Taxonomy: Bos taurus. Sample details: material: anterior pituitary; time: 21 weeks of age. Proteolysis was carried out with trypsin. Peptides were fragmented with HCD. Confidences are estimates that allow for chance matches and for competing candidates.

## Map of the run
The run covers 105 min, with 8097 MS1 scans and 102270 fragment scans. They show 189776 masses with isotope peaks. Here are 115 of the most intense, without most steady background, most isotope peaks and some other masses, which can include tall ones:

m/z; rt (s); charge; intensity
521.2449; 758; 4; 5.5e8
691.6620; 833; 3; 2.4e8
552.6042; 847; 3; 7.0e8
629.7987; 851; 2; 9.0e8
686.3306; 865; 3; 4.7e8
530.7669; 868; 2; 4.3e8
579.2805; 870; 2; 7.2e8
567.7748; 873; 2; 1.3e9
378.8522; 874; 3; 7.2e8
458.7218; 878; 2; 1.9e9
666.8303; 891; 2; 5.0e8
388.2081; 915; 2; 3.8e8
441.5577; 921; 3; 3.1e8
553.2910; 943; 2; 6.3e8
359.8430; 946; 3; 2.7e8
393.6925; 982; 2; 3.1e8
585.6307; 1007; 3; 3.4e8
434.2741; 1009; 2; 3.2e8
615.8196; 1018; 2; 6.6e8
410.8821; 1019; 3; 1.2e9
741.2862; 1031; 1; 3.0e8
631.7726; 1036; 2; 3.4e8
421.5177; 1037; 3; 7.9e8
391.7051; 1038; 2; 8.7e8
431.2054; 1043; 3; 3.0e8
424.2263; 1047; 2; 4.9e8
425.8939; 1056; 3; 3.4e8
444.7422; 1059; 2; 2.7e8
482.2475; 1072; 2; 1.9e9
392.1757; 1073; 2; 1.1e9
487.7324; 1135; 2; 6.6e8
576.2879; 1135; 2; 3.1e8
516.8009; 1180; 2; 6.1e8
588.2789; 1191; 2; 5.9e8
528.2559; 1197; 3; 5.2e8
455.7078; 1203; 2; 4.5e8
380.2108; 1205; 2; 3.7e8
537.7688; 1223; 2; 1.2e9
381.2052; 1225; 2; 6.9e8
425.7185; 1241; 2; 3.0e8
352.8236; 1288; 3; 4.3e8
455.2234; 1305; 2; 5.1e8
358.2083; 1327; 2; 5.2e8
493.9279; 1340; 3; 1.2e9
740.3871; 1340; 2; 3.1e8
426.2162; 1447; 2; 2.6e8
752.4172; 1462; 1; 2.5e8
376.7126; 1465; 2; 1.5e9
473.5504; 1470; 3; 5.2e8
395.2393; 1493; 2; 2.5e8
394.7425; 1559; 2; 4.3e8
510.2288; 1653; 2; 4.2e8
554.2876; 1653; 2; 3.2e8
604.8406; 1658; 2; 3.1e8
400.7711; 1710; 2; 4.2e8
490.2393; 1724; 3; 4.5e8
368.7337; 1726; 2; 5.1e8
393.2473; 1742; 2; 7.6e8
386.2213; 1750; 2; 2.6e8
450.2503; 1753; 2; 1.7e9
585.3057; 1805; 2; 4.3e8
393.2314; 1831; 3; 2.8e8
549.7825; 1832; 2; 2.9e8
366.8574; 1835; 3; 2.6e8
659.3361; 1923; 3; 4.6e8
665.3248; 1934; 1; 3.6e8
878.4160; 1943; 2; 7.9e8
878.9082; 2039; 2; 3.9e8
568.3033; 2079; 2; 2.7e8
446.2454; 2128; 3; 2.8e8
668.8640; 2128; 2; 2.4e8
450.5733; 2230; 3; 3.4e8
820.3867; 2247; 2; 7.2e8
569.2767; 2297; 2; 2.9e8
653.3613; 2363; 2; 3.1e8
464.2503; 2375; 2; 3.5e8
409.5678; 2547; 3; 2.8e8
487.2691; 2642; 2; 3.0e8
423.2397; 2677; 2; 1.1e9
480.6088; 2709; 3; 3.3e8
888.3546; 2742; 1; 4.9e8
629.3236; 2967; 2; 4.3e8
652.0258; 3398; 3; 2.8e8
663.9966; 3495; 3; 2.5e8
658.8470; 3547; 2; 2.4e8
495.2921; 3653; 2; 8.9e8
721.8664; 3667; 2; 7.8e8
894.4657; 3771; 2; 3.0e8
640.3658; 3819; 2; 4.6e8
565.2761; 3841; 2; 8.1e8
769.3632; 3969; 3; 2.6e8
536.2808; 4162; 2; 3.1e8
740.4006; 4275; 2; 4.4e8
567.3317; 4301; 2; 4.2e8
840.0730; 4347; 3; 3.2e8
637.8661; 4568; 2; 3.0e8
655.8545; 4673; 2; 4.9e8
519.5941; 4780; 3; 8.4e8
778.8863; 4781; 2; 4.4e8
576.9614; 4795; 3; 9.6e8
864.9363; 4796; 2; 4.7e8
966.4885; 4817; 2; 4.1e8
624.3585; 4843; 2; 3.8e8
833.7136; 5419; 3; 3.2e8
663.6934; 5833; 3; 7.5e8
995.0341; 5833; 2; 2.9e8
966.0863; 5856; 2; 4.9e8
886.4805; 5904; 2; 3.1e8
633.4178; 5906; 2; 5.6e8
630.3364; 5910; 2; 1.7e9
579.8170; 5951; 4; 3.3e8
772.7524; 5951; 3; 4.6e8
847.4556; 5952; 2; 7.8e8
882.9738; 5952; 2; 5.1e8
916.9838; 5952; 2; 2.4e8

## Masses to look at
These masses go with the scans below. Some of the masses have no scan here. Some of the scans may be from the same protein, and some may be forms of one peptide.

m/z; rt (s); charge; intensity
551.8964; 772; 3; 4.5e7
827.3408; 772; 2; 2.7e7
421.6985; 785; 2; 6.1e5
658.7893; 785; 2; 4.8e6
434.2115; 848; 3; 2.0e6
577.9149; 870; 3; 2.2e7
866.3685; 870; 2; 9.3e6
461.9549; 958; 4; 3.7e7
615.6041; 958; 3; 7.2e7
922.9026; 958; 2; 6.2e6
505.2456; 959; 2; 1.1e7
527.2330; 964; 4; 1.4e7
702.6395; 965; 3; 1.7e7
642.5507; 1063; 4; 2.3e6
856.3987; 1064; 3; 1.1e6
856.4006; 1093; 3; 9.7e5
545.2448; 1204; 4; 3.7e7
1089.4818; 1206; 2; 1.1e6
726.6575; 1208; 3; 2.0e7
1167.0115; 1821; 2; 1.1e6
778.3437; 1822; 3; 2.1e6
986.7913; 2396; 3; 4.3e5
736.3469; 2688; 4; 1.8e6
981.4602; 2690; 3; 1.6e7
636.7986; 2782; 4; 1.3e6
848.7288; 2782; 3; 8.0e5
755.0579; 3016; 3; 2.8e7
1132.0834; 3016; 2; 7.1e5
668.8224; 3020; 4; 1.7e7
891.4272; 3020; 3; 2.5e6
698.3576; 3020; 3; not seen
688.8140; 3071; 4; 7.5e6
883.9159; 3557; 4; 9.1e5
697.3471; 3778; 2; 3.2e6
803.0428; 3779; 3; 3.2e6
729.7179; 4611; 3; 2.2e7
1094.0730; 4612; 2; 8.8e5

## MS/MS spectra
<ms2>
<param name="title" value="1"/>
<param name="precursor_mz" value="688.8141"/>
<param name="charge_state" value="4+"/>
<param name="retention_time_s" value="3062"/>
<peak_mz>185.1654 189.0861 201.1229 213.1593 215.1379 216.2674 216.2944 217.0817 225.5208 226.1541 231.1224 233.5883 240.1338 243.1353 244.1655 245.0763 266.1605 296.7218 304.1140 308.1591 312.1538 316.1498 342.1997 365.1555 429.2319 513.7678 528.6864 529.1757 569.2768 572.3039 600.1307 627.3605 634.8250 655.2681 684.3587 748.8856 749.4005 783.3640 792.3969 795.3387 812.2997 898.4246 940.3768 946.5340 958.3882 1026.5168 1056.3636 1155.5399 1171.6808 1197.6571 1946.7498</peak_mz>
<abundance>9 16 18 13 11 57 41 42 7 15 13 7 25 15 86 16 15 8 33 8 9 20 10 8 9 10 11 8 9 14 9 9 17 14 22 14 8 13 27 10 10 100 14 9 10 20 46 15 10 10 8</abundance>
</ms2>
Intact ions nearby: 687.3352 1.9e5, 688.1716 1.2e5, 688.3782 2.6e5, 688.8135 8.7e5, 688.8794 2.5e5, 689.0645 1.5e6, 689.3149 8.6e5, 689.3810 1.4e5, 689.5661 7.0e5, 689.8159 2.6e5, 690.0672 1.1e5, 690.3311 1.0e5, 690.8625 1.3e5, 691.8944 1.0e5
Possible peptides:
#1 KHS[Phospho]SYEDELSEVLEKPNDQAEPK (prob. 50%)
#2 KHSS[Phospho]YEDELSEVLEKPNDQAEPK (prob. 40%)
Ions assigned under the best match:
185.1654 VL-CO internal
201.1229 LS internal
213.1593 VL internal
215.1379 EL-CO internal
217.0817 b3++
226.1541 y2-H2O+
243.1353 EL internal
244.1655 y2+
245.0763 ED internal
266.1605 b2+
316.1498 SEV internal
342.1997 EVL internal
429.2319 LSEV internal
513.7678 y9++
528.6864 b8++
569.2768 y10-H2O++
572.3039 y5+
634.8250 y11++
655.2681 PNDQAE internal
684.3587 y12++
748.8856 y13++
783.3640 y7-H2O+
792.3969 y14++
812.2997 b6+
898.4246 y8+
958.3882 b8-H3PO4+
1026.5168 y9+
1056.3636 b8+

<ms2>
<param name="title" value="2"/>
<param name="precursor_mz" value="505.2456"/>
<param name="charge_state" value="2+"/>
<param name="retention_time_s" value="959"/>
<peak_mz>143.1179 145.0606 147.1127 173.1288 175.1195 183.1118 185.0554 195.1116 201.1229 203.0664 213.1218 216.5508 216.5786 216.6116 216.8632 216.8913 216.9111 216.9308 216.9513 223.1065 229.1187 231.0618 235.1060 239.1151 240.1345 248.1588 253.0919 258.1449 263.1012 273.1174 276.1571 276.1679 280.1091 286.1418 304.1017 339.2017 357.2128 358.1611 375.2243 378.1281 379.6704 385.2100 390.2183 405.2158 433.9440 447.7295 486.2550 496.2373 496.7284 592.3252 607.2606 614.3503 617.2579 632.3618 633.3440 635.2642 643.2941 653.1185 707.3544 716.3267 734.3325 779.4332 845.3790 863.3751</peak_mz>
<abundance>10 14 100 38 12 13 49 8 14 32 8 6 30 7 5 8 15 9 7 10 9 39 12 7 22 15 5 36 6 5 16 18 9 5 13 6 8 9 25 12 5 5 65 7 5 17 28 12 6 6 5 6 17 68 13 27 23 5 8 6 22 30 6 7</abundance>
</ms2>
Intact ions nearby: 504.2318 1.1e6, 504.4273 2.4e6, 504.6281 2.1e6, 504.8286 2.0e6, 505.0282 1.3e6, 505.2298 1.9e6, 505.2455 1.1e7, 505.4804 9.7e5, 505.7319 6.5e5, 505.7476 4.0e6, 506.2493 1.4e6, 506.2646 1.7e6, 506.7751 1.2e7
Possible peptides:
#1 DDFKEVEK (prob. 99%)
Ions assigned:
147.1127 y1+
201.1229 EV-CO internal
203.0664 a2+
229.1187 EV internal
231.0618 b2+
235.1060 DF-CO internal
258.1449 y2-H2O+
263.1012 DF internal
276.1571 y2+
276.1679 FK internal
357.2128 y3-H2O+
358.1611 EVE internal
375.2243 y3+
378.1281 b3+
390.2183 y6++
405.2158 FKE internal
447.7295 y7++
486.2550 y4-H2O+
496.2373 precursor-H2O++
496.7284 precursor-NH3++
614.3503 y5-H2O+
617.2579 b5-H2O+
632.3618 y5+
635.2642 b5+
716.3267 b6-H2O+
734.3325 b6+
779.4332 y6+
845.3790 b7-H2O+
863.3751 b7+

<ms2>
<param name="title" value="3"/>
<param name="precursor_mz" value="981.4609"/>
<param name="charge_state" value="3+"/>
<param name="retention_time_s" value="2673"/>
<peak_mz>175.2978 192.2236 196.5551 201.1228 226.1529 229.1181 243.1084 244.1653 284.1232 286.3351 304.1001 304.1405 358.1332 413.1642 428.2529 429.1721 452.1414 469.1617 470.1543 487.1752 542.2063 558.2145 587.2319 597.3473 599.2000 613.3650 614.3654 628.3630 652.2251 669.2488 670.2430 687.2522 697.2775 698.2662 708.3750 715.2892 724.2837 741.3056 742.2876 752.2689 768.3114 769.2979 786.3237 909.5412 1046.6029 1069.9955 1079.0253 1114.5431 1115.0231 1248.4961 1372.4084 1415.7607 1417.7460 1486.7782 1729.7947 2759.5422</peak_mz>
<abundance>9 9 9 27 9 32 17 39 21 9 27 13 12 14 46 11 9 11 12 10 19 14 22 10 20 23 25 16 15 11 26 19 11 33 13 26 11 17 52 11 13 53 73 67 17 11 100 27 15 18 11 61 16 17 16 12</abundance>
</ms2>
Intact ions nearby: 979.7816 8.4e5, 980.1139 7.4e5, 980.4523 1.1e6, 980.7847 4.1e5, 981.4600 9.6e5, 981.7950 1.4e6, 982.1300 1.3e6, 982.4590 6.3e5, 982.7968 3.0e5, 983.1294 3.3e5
Possible peptides:
#1 VEEDNQAPGEEEEAPSNAHPLASLPSPK (prob. 90%)
Ions assigned:
201.1228 a2+
226.1529 y2-H2O+
229.1181 b2+
243.1084 NQ internal
244.1653 y2+
284.1232 PGE internal
358.1332 DNQ internal
413.1642 PGEE internal
428.2529 y4+
429.1721 DNQA internal
487.1752 EDNQ internal
542.2063 PGEEE internal
587.2319 b5+
628.3630 y6+
697.2775 b6-H2O+
698.2662 b6-NH3+
708.3750 y14++
715.2892 b6+
768.3114 b7-H2O+
769.2979 b7-NH3+
786.3237 b7+
909.5412 y9+
1046.6029 y10+
1079.0253 y21++
1114.5431 y22++
1415.7607 y14+

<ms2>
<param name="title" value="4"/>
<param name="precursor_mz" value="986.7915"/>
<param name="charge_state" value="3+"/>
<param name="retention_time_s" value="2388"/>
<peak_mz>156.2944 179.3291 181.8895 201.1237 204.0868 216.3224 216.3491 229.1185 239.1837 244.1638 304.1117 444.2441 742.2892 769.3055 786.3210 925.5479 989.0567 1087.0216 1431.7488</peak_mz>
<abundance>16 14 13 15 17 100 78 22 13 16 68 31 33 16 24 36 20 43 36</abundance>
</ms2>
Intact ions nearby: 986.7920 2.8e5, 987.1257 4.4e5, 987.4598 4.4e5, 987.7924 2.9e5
Possible peptides:
#1 VEEDNQAPGEEEEAPSNAHPLASLP[Oxidation]SPK (prob. 35%)
Ions assigned:
201.1237 a2+
229.1185 b2+
244.1638 y2+
444.2441 y4+
769.3055 b7-NH3+
786.3210 b7+
925.5479 y9+
1087.0216 y21++
1431.7488 y14+

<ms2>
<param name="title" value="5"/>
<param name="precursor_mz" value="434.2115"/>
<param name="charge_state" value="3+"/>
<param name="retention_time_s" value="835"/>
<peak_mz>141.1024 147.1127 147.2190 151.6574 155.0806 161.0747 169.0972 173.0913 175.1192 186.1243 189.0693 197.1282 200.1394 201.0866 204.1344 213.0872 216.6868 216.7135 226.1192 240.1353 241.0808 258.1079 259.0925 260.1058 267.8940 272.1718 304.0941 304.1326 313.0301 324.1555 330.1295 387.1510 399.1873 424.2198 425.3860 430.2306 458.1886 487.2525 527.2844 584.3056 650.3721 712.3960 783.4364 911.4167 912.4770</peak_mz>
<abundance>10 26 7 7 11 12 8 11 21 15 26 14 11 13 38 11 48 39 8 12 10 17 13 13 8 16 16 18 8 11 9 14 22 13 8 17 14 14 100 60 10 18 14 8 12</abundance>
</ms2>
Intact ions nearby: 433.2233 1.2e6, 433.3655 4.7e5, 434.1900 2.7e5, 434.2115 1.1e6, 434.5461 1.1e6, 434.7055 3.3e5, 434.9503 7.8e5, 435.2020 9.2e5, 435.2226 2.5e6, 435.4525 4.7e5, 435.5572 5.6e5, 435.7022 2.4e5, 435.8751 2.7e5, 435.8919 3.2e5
Possible peptides:
#1 MGAEEAK[Carbamidomethyl]PPEGK (prob. 55%)
#2 MGAEEAKPPE[Carbamidomethyl]GK (prob. 15%)
Ions assigned under the best match:
147.1127 y1+
161.0747 a2+
186.1243 y2-H2O+
189.0693 b2+
204.1344 y2+
258.1079 GAE internal
260.1058 b3+
324.1555 PPE internal
330.1295 AEE internal
387.1510 GAEE internal
430.2306 y4+
527.2844 y5+
712.3960 y6+
783.4364 y7+
912.4770 y8+

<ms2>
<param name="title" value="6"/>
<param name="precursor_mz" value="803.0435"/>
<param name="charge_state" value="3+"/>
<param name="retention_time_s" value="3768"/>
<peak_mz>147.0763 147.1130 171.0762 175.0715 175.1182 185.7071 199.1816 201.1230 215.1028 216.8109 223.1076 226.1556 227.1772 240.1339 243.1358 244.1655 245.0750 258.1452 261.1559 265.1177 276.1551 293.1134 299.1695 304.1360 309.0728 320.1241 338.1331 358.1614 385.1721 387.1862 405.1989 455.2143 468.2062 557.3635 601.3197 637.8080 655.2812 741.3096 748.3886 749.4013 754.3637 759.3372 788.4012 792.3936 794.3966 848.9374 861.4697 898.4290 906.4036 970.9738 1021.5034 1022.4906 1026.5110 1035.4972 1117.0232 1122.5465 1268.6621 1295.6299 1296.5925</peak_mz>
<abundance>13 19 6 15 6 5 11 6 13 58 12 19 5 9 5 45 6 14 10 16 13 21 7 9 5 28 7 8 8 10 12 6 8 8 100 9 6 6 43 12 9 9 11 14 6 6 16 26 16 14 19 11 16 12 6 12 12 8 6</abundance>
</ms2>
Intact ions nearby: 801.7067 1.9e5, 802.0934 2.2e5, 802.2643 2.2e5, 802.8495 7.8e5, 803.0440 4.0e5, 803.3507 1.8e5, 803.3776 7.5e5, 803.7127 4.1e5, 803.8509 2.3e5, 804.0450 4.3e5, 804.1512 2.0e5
Possible peptides:
#1 SSYEDELSEVLEKPNDQAEPK (prob. 99%)
Ions assigned:
147.0763 a2+
147.1130 y1+
175.0715 b2+
226.1556 y2-H2O+
244.1655 y2+
320.1241 b3-H2O+
338.1331 b3+
358.1614 DEL internal
792.3936 y14++
848.9374 y15++
898.4290 y8+
970.9738 y17++
1026.5110 y9+
1035.4972 y18++
1117.0232 y19++
1268.6621 y11+

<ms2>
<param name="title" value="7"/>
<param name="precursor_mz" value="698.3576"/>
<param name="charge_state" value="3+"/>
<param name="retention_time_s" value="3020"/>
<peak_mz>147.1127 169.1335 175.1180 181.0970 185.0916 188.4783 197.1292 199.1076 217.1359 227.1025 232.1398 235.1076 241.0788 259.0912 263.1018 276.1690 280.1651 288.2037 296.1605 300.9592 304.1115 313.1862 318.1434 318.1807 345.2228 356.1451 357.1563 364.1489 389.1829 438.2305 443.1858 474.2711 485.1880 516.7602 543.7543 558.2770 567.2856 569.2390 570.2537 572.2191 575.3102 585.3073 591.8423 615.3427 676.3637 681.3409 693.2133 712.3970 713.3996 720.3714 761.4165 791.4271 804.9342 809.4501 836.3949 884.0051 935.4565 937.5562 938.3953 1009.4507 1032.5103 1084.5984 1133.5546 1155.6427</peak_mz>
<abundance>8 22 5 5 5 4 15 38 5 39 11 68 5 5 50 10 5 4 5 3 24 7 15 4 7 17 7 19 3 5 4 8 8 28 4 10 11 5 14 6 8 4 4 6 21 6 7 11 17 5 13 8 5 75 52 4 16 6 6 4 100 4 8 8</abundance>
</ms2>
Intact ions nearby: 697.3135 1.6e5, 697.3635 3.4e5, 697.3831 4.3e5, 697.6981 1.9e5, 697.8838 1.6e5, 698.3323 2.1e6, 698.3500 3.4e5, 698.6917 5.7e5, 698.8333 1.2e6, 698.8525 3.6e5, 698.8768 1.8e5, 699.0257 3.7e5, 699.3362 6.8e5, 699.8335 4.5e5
Possible peptides:
#1 PEEESPPTAAFKPPPSLGNK (prob. 99%)
Ions assigned:
147.1127 y1+
199.1076 a2+
227.1025 b2+
296.1605 PPT internal
318.1807 y3+
356.1451 b3+
438.2305 PPTAA internal
485.1880 b4+
572.2191 b5+
615.3427 y6+
712.3970 y7+
761.4165 y15++
791.4271 y8-H2O+
804.9342 y16++
809.4501 y8+
937.5562 y9+
938.3953 b9+
1009.4507 b10+
1084.5984 y10+
1155.6427 y11+

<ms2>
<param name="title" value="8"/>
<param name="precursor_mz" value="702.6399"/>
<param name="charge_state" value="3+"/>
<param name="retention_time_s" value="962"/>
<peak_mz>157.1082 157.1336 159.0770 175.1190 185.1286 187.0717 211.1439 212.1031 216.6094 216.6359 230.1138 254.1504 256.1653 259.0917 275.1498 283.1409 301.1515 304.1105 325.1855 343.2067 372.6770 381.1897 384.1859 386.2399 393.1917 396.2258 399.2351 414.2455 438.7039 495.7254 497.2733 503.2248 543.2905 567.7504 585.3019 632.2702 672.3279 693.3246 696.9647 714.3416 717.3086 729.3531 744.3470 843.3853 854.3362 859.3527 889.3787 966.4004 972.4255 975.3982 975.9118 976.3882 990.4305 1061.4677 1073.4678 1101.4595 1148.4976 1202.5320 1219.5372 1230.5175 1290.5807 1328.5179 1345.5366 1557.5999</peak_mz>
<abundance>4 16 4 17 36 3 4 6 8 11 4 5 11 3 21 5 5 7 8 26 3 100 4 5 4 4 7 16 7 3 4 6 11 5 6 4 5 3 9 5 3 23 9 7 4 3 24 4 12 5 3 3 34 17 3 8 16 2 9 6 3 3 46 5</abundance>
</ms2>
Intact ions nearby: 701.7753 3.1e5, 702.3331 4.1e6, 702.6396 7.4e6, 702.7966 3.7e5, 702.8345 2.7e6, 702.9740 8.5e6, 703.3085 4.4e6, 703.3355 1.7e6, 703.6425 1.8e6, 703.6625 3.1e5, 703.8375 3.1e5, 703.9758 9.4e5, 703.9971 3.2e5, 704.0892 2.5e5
Possible peptides:
#1 RLEGEEEEEEDPDRSMR (prob. 99%)
Ions assigned:
157.1082 y1-H2O+
159.0770 EG-CO internal
175.1190 y1+
187.0717 EG internal
259.0917 EE internal
275.1498 y4++
372.6770 y6-NH3++
381.1897 y6++
393.1917 y3+
399.2351 b3+
438.7039 y7++
503.2248 y8++
567.7504 y9++
585.3019 b5+
632.2702 y10++
696.9647 precursor-NH3+++
714.3416 b6+
744.3470 y6-NH3+
843.3853 b7+
854.3362 y14++
966.4004 b16++
972.4255 b8+
975.3982 y16++
1073.4678 a9+
1101.4595 b9+
1230.5175 b10+
1328.5179 b11-NH3+
1345.5366 b11+
Likely also present: IAASATC[Carbamidomethyl]GEEAPAR (2+, m/z 702.33): b2+ 185.1286, b3+ 256.1653, y3+ 343.2067, y4+ 414.2455, y5+ 543.2905, y6+ 672.3279, y7+ 729.3531, y8+ 889.3787, y9+ 990.4305, y10+ 1061.4677, y11+ 1148.4976, y12+ 1219.5372, y13+ 1290.5807

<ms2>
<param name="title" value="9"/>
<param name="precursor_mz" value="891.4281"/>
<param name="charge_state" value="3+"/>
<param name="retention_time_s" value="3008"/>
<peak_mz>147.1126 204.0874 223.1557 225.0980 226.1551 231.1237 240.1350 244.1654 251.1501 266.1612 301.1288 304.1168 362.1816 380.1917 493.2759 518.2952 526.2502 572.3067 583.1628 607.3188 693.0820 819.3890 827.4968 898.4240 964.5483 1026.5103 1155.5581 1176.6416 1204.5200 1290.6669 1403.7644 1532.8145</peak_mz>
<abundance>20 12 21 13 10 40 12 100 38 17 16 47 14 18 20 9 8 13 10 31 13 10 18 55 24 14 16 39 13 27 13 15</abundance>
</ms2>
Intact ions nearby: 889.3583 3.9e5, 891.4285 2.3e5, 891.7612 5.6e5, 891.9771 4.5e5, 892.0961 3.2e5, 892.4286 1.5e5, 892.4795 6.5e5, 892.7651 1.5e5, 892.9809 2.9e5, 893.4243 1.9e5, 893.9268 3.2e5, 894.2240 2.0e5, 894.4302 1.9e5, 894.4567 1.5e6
Relative to scan 6, this peptide measures about 265.15 Da heavier. Recurring here: scan 6's y1+, y2+, y8+ and y9+.
Possible peptides:
#1 KHSSYEDELSEVLEKPNDQAEPK (prob. 90%)
Ions assigned:
147.1126 y1+
226.1551 y2-H2O+
244.1654 y2+
266.1612 b2+
572.3067 y5+
898.4240 y8+
1026.5103 y9+
1155.5581 y10+

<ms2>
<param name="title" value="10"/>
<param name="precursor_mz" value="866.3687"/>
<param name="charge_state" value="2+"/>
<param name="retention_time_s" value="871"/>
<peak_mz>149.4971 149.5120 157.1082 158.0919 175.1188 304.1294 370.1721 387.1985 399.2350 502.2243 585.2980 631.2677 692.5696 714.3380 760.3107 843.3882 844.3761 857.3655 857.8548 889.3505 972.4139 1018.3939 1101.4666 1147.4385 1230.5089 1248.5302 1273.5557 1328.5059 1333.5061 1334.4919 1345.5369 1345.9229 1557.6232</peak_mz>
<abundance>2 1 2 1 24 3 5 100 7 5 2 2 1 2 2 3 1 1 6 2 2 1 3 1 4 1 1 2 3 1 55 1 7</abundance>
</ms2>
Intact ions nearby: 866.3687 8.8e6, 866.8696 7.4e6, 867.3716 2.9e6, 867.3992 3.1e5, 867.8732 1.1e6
Compared with scan 8, the neutral mass is about 374.18 Da lighter. Recurring here: scan 8's b3+, b5+, b6+, b7+, b9+, b10+, b11+ and y1+.
Possible peptides:
#1 RLEGEEEEEEDPDR (prob. 99%)
Ions assigned:
157.1082 y1-H2O+
158.0919 y1-NH3+
175.1188 y1+
370.1721 y3-NH3+
387.1985 y3+
399.2350 b3+
502.2243 y4+
585.2980 b5+
631.2677 y5+
714.3380 b6+
760.3107 y6+
843.3882 b7+
857.3655 precursor-H2O++
857.8548 precursor-NH3++
889.3505 y7+
1018.3939 y8+
1101.4666 b9+
1147.4385 y9+
1230.5089 b10+
1328.5059 b11-NH3+
1333.5061 y11+
1345.5369 b11+
1557.6232 b13+

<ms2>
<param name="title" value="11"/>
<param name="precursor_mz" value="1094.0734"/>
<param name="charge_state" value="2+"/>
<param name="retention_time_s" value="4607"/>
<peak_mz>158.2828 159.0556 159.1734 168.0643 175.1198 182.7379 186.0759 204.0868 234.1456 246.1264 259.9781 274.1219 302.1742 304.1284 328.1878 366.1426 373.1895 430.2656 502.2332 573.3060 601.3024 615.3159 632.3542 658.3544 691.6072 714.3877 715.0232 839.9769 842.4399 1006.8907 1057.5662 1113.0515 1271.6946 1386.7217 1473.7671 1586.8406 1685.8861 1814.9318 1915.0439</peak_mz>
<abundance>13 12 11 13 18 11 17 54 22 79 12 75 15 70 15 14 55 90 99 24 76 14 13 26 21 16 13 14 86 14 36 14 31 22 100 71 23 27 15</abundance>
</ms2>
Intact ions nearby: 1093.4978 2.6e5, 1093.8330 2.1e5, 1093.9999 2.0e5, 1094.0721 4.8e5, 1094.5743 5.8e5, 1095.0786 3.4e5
Possible peptides:
#1 C[Carbamidomethyl]IVEVISDTLSKPSPMPVSK (prob. 99%)
Ions assigned:
234.1456 y2+
246.1264 a2+
274.1219 b2+
328.1878 VEV internal
373.1895 b3+
430.2656 y4+
502.2332 b4+
573.3060 a5+
601.3024 b5+
658.3544 y6+
714.3877 b6+
842.4399 y8+
1057.5662 y10+
1271.6946 y12+
1386.7217 y13+
1473.7671 y14+
1586.8406 y15+
1685.8861 y16+
1814.9318 y17+

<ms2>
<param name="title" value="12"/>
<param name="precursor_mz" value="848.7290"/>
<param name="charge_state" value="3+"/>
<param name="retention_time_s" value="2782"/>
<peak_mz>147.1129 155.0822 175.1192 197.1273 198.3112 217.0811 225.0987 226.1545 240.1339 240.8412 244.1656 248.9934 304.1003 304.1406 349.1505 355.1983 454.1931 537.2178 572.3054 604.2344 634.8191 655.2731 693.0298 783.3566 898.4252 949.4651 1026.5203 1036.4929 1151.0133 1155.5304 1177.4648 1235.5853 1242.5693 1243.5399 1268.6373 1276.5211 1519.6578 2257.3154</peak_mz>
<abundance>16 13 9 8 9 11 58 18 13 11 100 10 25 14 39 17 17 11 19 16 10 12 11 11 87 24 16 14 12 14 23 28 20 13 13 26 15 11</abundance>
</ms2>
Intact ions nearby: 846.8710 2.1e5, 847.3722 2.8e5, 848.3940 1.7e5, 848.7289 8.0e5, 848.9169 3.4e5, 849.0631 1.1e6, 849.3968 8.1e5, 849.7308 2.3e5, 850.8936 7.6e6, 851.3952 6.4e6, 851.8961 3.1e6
Relative to scan 9, the neutral mass is about 128.10 Da lighter. Recurring here: that scan's y1+, y2+, y5+, y8+ and y9+.
Possible peptides:
#1 HSSYEDELSEVLEKPNDQAEPK (prob. 90%)
Ions assigned:
147.1129 y1+
217.0811 SE internal
225.0987 b2+
226.1545 y2-H2O+
244.1656 y2+
355.1983 y3-H2O+
572.3054 y5+
604.2344 b5+
634.8191 y11++
783.3566 y7-H2O+
898.4252 y8+
1026.5203 y9+
1151.0133 b20++
1177.4648 b10+
1268.6373 y11+
1276.5211 b11+

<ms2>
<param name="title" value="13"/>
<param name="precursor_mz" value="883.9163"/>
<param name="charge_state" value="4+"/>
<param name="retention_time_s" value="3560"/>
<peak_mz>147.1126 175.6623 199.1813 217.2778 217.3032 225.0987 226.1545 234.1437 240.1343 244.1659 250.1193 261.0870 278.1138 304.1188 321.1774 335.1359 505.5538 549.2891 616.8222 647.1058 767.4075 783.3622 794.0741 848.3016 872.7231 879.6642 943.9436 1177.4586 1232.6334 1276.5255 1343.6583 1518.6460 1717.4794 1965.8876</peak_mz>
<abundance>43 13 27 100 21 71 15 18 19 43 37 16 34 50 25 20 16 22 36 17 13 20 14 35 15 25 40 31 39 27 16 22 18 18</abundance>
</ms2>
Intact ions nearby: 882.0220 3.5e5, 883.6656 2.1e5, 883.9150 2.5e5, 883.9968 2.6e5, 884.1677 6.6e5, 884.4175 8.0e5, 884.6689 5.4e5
Compared with scan 12, this peptide measures about 988.47 Da heavier. Shared peaks include scan 12's b2+, b10+, b11+ and y1+. Shifted by that mass: that scan's y2+ to 1232.6334 (y11+ here).
Possible peptides:
#1 HSSYEDELSEVLEKPNDQAEPKEVTEEVSSK (prob. 90%)
Ions assigned:
147.1126 y1+
225.0987 b2+
226.1545 KP internal
234.1437 y2+
321.1774 y3+
549.2891 y5+
616.8222 y11++
848.3016 b7+
879.6642 precursor-NH3++++
943.9436 y17++
1177.4586 b10+
1232.6334 y11+
1276.5255 b11+
1343.6583 y12-H2O+
1518.6460 b13+

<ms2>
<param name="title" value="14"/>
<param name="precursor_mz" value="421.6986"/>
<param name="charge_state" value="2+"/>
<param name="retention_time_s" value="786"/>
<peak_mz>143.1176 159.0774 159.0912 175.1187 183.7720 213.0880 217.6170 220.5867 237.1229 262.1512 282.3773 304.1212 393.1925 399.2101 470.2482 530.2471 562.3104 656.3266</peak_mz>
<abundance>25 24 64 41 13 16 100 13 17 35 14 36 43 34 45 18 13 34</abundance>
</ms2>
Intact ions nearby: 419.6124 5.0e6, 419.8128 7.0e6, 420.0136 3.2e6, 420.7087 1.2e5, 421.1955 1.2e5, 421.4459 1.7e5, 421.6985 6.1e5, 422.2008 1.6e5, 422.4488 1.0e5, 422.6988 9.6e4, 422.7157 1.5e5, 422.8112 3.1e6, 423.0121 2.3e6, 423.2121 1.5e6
Possible peptides:
#1 GEWAHSR (prob. 99%)
Ions assigned:
159.0774 a2+
159.0912 immonium W
175.1187 y1+
262.1512 y2+
393.1925 y6++
399.2101 y3+
470.2482 y4+
656.3266 y5+

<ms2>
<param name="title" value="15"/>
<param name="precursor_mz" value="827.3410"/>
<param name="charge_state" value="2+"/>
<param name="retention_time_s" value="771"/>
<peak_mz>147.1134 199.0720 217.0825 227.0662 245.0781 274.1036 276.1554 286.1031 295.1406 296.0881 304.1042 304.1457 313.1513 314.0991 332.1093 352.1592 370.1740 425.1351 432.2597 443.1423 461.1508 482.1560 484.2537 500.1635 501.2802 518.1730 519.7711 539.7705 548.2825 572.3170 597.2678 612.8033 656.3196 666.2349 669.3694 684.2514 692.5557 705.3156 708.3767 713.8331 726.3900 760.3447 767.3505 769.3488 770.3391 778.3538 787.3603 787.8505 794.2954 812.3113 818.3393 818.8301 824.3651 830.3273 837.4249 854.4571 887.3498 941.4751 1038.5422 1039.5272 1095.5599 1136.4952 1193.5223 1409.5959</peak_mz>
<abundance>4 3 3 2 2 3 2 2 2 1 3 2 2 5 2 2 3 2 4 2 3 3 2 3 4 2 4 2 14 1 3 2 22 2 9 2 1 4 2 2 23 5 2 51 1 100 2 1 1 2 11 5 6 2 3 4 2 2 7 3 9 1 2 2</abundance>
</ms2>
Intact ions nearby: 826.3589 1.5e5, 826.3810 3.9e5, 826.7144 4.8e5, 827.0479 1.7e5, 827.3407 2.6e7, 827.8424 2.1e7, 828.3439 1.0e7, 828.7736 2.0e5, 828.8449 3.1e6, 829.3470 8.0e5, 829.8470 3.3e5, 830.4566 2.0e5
Possible peptides:
#1 EDSEGPSQGPAS[Phospho]REK (prob. 99%)
Ions assigned:
147.1134 y1+
217.0825 a2+
227.0662 b2-H2O+
245.0781 b2+
274.1036 SEG internal
276.1554 y2+
295.1406 PSQ-H2O internal
313.1513 PSQ internal
314.0991 b3-H2O+
332.1093 b3+
370.1740 GPSQ internal
432.2597 y3+
443.1423 b4-H2O+
461.1508 b4+
500.1635 b5-H2O+
501.2802 y4-H3PO4+
518.1730 b5+
519.7711 y10-H3PO4++
548.2825 y11-H3PO4++
572.3170 y5-H3PO4+
597.2678 y11++
612.8033 y12-H3PO4++
656.3196 y13-H3PO4++
669.3694 y6-H3PO4+
684.2514 b7-H2O+
705.3156 y13++
713.8331 y14-H3PO4++
726.3900 y7-H3PO4+
767.3505 y6+
778.3538 precursor-H3PO4++
812.3113 b8-H2O+
818.3393 precursor-H2O++
818.8301 precursor-NH3++
824.3651 y7+
830.3273 b8+
854.4571 y8-H3PO4+
887.3498 b9+
941.4751 y9-H3PO4+
1038.5422 y10-H3PO4+
1095.5599 y11-H3PO4+
1136.4952 y10+
1193.5223 y11+
1409.5959 y13+

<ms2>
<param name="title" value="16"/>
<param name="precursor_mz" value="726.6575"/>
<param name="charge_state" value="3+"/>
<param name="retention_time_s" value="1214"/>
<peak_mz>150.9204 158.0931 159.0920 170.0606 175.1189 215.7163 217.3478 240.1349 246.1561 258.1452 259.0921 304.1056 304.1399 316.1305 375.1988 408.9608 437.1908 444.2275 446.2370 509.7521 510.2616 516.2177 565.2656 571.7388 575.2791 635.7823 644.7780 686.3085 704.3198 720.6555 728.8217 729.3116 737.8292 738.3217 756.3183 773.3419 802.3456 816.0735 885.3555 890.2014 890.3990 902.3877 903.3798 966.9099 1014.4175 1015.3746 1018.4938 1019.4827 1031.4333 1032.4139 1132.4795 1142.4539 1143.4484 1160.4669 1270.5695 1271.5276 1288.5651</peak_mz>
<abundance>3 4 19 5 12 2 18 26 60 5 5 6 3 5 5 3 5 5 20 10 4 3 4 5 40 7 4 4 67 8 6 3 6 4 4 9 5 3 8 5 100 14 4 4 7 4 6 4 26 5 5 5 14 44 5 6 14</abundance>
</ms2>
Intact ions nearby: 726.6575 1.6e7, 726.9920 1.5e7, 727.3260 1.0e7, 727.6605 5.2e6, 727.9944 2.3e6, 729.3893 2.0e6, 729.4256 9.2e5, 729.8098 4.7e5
Possible peptides:
#1 QTEREEEEEKWEEAEAR (prob. 99%)
Ions assigned:
158.0931 y1-NH3+
159.0920 immonium W
175.1189 y1+
240.1349 EK-H2O internal
246.1561 y2+
258.1452 EK internal
259.0921 EE internal
316.1305 WE internal
375.1988 y3+
437.1908 y7-NH3++
444.2275 EKW internal
446.2370 y4+
509.7521 y8++
516.2177 b8++
565.2656 y9-H2O++
571.7388 b9-H2O++
575.2791 y5+
635.7823 b10-H2O++
686.3085 y6-H2O+
704.3198 y6+
720.6555 precursor-H2O+++
728.8217 b11-H2O++
729.3116 b11-NH3++
737.8292 b11++
756.3183 b6-NH3+
773.3419 b6+
802.3456 b12++
885.3555 b7-NH3+
890.3990 y7+
902.3877 b7+
966.9099 b15++
1018.4938 y8+
1031.4333 b8+
1132.4795 a9+
1142.4539 b9-H2O+
1143.4484 b9-NH3+
1160.4669 b9+
1271.5276 b10-NH3+
1288.5651 b10+

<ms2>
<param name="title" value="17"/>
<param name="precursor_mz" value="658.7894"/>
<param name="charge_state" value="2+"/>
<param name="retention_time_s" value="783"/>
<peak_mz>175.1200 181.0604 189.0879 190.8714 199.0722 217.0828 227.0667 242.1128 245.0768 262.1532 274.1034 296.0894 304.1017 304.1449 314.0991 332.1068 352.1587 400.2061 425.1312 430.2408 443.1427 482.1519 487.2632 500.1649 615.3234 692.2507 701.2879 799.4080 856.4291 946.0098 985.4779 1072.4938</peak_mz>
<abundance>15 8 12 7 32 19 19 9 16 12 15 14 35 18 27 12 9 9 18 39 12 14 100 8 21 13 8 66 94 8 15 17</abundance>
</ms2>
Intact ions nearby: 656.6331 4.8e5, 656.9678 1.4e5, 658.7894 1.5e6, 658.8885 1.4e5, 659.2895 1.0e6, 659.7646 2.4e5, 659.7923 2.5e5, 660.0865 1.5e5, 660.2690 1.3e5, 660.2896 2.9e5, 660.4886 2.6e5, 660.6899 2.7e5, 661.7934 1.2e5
Compared with scan 15, this peptide measures about 337.10 Da lighter. The peaks in common include that scan's b2+ and b3+. Shifted by that mass: that scan's y6+ to 430.2408 (y4+ here), y7+ to 487.2632 (y5+ here), y10+ to 799.4080 (y8+ here), y11+ to 856.4291 (y9+ here), y13+ to 1072.4938 (y11+ here).
Possible peptides:
#1 EDSEGPSQGPASR (prob. 99%)
Ions assigned:
175.1200 y1+
217.0828 a2+
227.0667 b2-H2O+
242.1128 GPS internal
245.0768 b2+
262.1532 y2+
274.1034 SEG internal
314.0991 b3-H2O+
332.1068 b3+
400.2061 y8++
430.2408 y4+
443.1427 b4-H2O+
487.2632 y5+
500.1649 b5-H2O+
615.3234 y6+
799.4080 y8+
856.4291 y9+
985.4779 y10+
1072.4938 y11+

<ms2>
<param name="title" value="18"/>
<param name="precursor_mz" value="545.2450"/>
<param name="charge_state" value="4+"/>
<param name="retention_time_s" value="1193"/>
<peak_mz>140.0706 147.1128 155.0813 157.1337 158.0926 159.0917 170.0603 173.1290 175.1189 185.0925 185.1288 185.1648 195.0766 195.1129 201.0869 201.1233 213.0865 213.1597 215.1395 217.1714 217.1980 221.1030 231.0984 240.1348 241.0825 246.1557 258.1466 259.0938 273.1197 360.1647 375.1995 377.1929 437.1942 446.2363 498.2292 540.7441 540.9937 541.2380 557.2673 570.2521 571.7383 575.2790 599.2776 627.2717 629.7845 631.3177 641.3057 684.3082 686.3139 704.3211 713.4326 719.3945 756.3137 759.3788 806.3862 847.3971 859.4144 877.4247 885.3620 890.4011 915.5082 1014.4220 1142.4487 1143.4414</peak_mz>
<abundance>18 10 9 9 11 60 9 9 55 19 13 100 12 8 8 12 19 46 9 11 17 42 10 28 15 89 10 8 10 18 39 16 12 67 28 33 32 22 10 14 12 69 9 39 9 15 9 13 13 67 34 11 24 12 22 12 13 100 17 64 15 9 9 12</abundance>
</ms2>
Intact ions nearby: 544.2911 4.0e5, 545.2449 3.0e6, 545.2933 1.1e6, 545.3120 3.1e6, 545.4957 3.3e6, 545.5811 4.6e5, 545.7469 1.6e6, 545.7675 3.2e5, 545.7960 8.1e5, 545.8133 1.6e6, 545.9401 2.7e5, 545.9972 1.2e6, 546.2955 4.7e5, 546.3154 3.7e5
Same neutral mass as scan 16, in a different charge state and at about the same time. The peaks in common include scan 16's y1+, y2+, y3+, y4+, y5+, y6+ and y7+.
Possible peptides:
#1 QTEREEEEEKWEEAEAR (prob. 90%)
Ions assigned:
158.0926 y1-NH3+
159.0917 immonium W
175.1189 y1+
201.0869 EA internal
213.0865 b2-NH3+
231.0984 TE internal
240.1348 EK-H2O internal
241.0825 EE-H2O internal
246.1557 y2+
258.1466 EK internal
259.0938 EE internal
375.1995 y3+
437.1942 y7-NH3++
446.2363 y4+
498.2292 b4-NH3+
540.7441 precursor-H2O++++
540.9937 precursor-NH3++++
557.2673 y5-H2O+
571.7383 b9-H2O++
575.2790 y5+
627.2717 b5-NH3+
629.7845 y10-H2O++
686.3139 y6-H2O+
704.3211 y6+
756.3137 b6-NH3+
885.3620 b7-NH3+
890.4011 y7+
1143.4414 b9-NH3+

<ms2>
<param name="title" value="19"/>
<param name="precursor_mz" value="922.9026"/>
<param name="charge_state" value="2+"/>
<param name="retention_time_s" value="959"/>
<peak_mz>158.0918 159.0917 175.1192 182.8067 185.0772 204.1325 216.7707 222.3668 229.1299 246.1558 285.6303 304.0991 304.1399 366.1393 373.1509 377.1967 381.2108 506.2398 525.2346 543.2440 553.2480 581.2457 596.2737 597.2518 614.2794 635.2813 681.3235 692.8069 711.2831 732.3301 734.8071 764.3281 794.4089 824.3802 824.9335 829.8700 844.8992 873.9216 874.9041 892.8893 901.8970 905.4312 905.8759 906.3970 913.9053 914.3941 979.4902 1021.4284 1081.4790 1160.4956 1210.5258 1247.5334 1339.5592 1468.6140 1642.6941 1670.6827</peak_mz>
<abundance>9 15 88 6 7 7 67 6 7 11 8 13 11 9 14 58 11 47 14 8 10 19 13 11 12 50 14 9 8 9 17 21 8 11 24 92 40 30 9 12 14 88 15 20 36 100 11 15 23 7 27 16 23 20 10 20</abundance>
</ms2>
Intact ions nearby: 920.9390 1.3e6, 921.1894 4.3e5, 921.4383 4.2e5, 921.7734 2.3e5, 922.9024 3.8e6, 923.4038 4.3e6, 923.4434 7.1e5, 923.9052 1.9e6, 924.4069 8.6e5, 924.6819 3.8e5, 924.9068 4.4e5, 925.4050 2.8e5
Possible peptides:
#1 GEWAHSRQEEEEMAR (prob. 99%)
Ions assigned:
158.0918 y1-NH3+
159.0917 immonium W
175.1192 y1+
229.1299 y2-NH3+
246.1558 y2+
373.1509 b3+
377.1967 y3+
506.2398 y4+
553.2480 a5+
581.2457 b5+
597.2518 b10-NH3++
635.2813 y5+
692.8069 y11-NH3++
734.8071 b12++
764.3281 y6+
824.3802 b7+
829.8700 y13++
913.9053 precursor-H2O++
914.3941 precursor-NH3++
1021.4284 y8+
1081.4790 b9+
1160.4956 y9-NH3+
1210.5258 b10+
1247.5334 y10-NH3+
1339.5592 b11+
1468.6140 b12+
1642.6941 a14+
1670.6827 b14+

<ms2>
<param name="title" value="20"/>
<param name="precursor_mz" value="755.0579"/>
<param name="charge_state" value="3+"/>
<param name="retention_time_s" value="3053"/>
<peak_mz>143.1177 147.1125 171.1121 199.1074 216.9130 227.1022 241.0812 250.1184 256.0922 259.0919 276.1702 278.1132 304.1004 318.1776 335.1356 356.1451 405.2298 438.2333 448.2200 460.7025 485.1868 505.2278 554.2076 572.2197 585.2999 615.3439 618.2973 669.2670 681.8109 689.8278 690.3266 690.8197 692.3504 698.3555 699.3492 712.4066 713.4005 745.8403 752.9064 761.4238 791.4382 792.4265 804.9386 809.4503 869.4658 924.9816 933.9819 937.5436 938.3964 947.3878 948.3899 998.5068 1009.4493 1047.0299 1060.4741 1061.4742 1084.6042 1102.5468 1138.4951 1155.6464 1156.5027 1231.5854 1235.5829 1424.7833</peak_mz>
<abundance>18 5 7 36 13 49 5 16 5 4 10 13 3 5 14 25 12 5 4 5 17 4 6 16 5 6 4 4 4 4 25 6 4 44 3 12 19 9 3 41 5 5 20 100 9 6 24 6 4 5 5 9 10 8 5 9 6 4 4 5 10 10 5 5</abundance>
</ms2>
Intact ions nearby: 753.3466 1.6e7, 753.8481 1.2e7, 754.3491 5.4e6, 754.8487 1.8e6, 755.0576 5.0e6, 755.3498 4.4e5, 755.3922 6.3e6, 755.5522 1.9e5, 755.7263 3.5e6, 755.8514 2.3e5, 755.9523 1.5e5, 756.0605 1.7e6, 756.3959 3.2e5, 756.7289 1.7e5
Relative to scan 7, the neutral mass is about 170.10 Da heavier. Recurring here: that scan's y6+, y7+, y8+, y9+, y10+, y11+, y15++ and y16++.
Possible peptides:
#1 AVPEEESPPTAAFKPPPSLGNK (prob. 99%)
Ions assigned:
143.1177 a2+
147.1125 y1+
171.1121 b2+
199.1074 PT internal
227.1022 PE internal
241.0812 EE-H2O internal
259.0919 EE internal
276.1702 FK internal
318.1776 y3+
356.1451 PEE internal
405.2298 y8++
438.2333 PPTAA internal
485.1868 PEEE internal
572.2197 PEEES internal
585.2999 PPTAAF internal
615.3439 y6+
669.2670 PEEESP internal
698.3555 y20+++
712.4066 y7+
752.9064 y15-NH3++
761.4238 y15++
791.4382 y8-H2O+
792.4265 y8-NH3+
804.9386 y16++
809.4503 y8+
869.4658 y17++
924.9816 y18-H2O++
933.9819 y18++
937.5436 y9+
998.5068 y19++
1047.0299 y20++
1084.6042 y10+
1155.6464 y11+
1424.7833 y14+

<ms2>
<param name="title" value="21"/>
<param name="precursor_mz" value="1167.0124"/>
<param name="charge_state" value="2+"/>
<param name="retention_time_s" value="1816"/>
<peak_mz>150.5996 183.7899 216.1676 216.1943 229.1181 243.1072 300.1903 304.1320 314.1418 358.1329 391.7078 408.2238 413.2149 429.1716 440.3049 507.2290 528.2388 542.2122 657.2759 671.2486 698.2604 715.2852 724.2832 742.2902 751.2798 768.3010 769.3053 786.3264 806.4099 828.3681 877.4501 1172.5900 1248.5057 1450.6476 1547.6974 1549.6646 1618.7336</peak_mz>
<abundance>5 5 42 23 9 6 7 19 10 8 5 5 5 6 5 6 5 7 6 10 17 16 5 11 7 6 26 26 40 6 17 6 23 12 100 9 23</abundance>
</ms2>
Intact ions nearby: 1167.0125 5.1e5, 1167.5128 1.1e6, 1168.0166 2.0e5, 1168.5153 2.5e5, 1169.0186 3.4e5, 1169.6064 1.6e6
Compared with scan 3, this peptide measures about 609.35 Da lighter. The peaks in common include scan 3's b2+, b6+ and b7+. Moved by the same mass: scan 3's y9+ to 300.1903 (y3+ here), y14+ to 806.4099 (y8+ here).
Possible peptides:
#1 VEEDNQAPGEEEEAPSNAHPLA (prob. 90%)
Ions assigned:
229.1181 b2+
243.1072 NQ internal
300.1903 y3+
358.1329 DNQ internal
429.1716 DNQA internal
507.2290 PSNAH internal
542.2122 PGEEE internal
671.2486 PGEEEE internal
698.2604 b6-NH3+
715.2852 b6+
769.3053 b7-NH3+
786.3264 b7+
806.4099 y8+
877.4501 y9+
1450.6476 y14+
1547.6974 y15+
1618.7336 y16+

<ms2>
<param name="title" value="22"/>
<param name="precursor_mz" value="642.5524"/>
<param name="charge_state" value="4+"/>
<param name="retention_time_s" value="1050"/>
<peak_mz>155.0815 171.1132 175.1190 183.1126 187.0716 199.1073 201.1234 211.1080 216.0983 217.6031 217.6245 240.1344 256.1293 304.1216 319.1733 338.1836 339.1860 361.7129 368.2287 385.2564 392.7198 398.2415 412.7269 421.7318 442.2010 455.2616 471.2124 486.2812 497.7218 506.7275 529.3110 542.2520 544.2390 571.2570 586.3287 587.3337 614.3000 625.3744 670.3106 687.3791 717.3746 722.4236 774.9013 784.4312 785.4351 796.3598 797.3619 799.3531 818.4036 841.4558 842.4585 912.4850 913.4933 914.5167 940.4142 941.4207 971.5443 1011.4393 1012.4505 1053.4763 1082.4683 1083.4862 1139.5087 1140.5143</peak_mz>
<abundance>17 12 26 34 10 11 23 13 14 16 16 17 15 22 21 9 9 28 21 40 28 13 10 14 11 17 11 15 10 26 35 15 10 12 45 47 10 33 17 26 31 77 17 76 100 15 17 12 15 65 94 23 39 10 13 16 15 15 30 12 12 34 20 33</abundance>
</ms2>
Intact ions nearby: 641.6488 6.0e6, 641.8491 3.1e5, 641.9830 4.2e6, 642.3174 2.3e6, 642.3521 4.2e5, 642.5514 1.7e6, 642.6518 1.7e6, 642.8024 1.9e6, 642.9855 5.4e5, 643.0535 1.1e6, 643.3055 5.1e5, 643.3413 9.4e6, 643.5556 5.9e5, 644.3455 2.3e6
Possible peptides:
#1 EVEKSDEDSDGDRPQASPGLGPGPK (prob. 90%)
Ions assigned:
201.1234 a2+
211.1080 b2-H2O+
361.7129 y8++
398.2415 y4+
455.2616 y5+
625.3744 y7+
670.3106 b6-H2O+
717.3746 y15++
722.4236 y8+
774.9013 y16++
799.3531 b7-H2O+
818.4036 y17++

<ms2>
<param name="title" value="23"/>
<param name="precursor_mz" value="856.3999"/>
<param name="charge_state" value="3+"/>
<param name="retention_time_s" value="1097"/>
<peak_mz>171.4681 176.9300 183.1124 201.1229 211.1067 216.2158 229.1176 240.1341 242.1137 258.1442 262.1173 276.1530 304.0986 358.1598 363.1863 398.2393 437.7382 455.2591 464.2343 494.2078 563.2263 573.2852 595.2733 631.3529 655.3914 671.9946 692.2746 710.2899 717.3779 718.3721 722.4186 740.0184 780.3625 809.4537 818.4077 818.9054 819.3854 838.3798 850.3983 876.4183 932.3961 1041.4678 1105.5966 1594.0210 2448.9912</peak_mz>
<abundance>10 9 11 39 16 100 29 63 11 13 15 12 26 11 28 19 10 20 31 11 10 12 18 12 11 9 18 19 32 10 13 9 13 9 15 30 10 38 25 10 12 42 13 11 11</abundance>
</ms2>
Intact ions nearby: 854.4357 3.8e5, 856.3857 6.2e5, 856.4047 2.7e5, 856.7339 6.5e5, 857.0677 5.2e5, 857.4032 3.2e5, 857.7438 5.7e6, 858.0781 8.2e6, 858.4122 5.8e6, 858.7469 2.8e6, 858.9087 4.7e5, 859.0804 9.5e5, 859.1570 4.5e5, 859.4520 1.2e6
Same neutral mass as scan 22, in a different charge state. The peaks in common include scan 22's y4+, y5+, y8+, y15++ and y17++.
Possible peptides:
#1 EVEKSDEDSDGDRPQASPGLGPGPK (prob. 99%)
Ions assigned:
201.1229 a2+
211.1067 b2-H2O+
229.1176 b2+
242.1137 SPG internal
358.1598 b3+
398.2393 y4+
455.2591 y5+
573.2852 b5+
631.3529 y13++
717.3779 y15++
722.4186 y8+
780.3625 y23+++
809.4537 y9+
818.4077 y17++
818.9054 y17++ isotope
850.3983 precursor-H2O+++
1041.4678 y21++
1105.5966 y12+

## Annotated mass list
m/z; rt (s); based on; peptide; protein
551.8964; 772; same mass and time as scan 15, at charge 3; EDSEGPSQGPAS[Phospho]REK; CHGA
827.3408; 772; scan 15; EDSEGPSQGPAS[Phospho]REK; CHGA
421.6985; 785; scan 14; GEWAHSR; CHGA
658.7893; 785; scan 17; EDSEGPSQGPASR; CHGA
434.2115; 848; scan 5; MGAEEAK[Carbamidomethyl]PPEGK (uncertain); CHGA, if the peptide is right
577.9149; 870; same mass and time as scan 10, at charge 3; RLEGEEEEEEDPDR; CHGA
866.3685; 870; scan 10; RLEGEEEEEEDPDR; CHGA
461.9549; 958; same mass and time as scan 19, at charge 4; GEWAHSRQEEEEMAR; CHGA
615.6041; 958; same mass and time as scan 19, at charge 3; GEWAHSRQEEEEMAR; CHGA
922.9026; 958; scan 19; GEWAHSRQEEEEMAR; CHGA
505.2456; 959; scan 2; DDFKEVEK; CHGA
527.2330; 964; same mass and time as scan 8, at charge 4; RLEGEEEEEEDPDRSMR; CHGA
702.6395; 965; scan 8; RLEGEEEEEEDPDRSMR; CHGA
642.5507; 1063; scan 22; EVEKSDEDSDGDRPQASPGLGPGPK; CHGA
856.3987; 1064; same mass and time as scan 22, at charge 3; EVEKSDEDSDGDRPQASPGLGPGPK; CHGA
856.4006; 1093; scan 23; EVEKSDEDSDGDRPQASPGLGPGPK; CHGA
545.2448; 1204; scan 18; QTEREEEEEKWEEAEAR; CHGA
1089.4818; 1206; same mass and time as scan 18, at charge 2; QTEREEEEEKWEEAEAR; CHGA
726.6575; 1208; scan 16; QTEREEEEEKWEEAEAR; CHGA
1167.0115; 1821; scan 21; VEEDNQAPGEEEEAPSNAHPLA; CHGA
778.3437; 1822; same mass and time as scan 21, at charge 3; VEEDNQAPGEEEEAPSNAHPLA; CHGA
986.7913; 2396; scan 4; VEEDNQAPGEEEEAPSNAHPLASLP[Oxidation]SPK (only a guess); CHGA, if the peptide is right
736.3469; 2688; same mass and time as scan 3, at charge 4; VEEDNQAPGEEEEAPSNAHPLASLPSPK; CHGA
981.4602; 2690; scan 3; VEEDNQAPGEEEEAPSNAHPLASLPSPK; CHGA
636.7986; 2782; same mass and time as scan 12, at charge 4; HSSYEDELSEVLEKPNDQAEPK; CHGA
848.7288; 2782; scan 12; HSSYEDELSEVLEKPNDQAEPK; CHGA
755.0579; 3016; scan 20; AVPEEESPPTAAFKPPPSLGNK; CHGA
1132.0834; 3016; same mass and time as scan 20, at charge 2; AVPEEESPPTAAFKPPPSLGNK; CHGA
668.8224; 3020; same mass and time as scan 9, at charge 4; KHSSYEDELSEVLEKPNDQAEPK; CHGA
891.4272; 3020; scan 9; KHSSYEDELSEVLEKPNDQAEPK; CHGA
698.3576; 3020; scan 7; PEEESPPTAAFKPPPSLGNK; CHGA
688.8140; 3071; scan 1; KHS[Phospho]SYEDELSEVLEKPNDQAEPK (site uncertain); CHGA
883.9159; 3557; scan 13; HSSYEDELSEVLEKPNDQAEPKEVTEEVSSK; CHGA
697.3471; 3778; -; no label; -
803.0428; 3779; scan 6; SSYEDELSEVLEKPNDQAEPK; CHGA
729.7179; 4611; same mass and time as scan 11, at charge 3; C[Carbamidomethyl]IVEVISDTLSKPSPMPVSK; CHGA
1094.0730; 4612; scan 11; C[Carbamidomethyl]IVEVISDTLSKPSPMPVSK; CHGA

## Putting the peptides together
- Scans 1, 2, 3, 6, 7, 8, 9, 10, 11, 12, 13, 14, 15, 16, 17, 18, 19, 20, 21, 22 and 23: 18 peptides of Chromogranin-A (CHGA, P05059). These scans cover residues 35-54, 96-127, 134-190, 198-212, 221-237, 240-261, 290-304 and 349-365 of its 449 residues. Scans 4 and 5 may belong here too.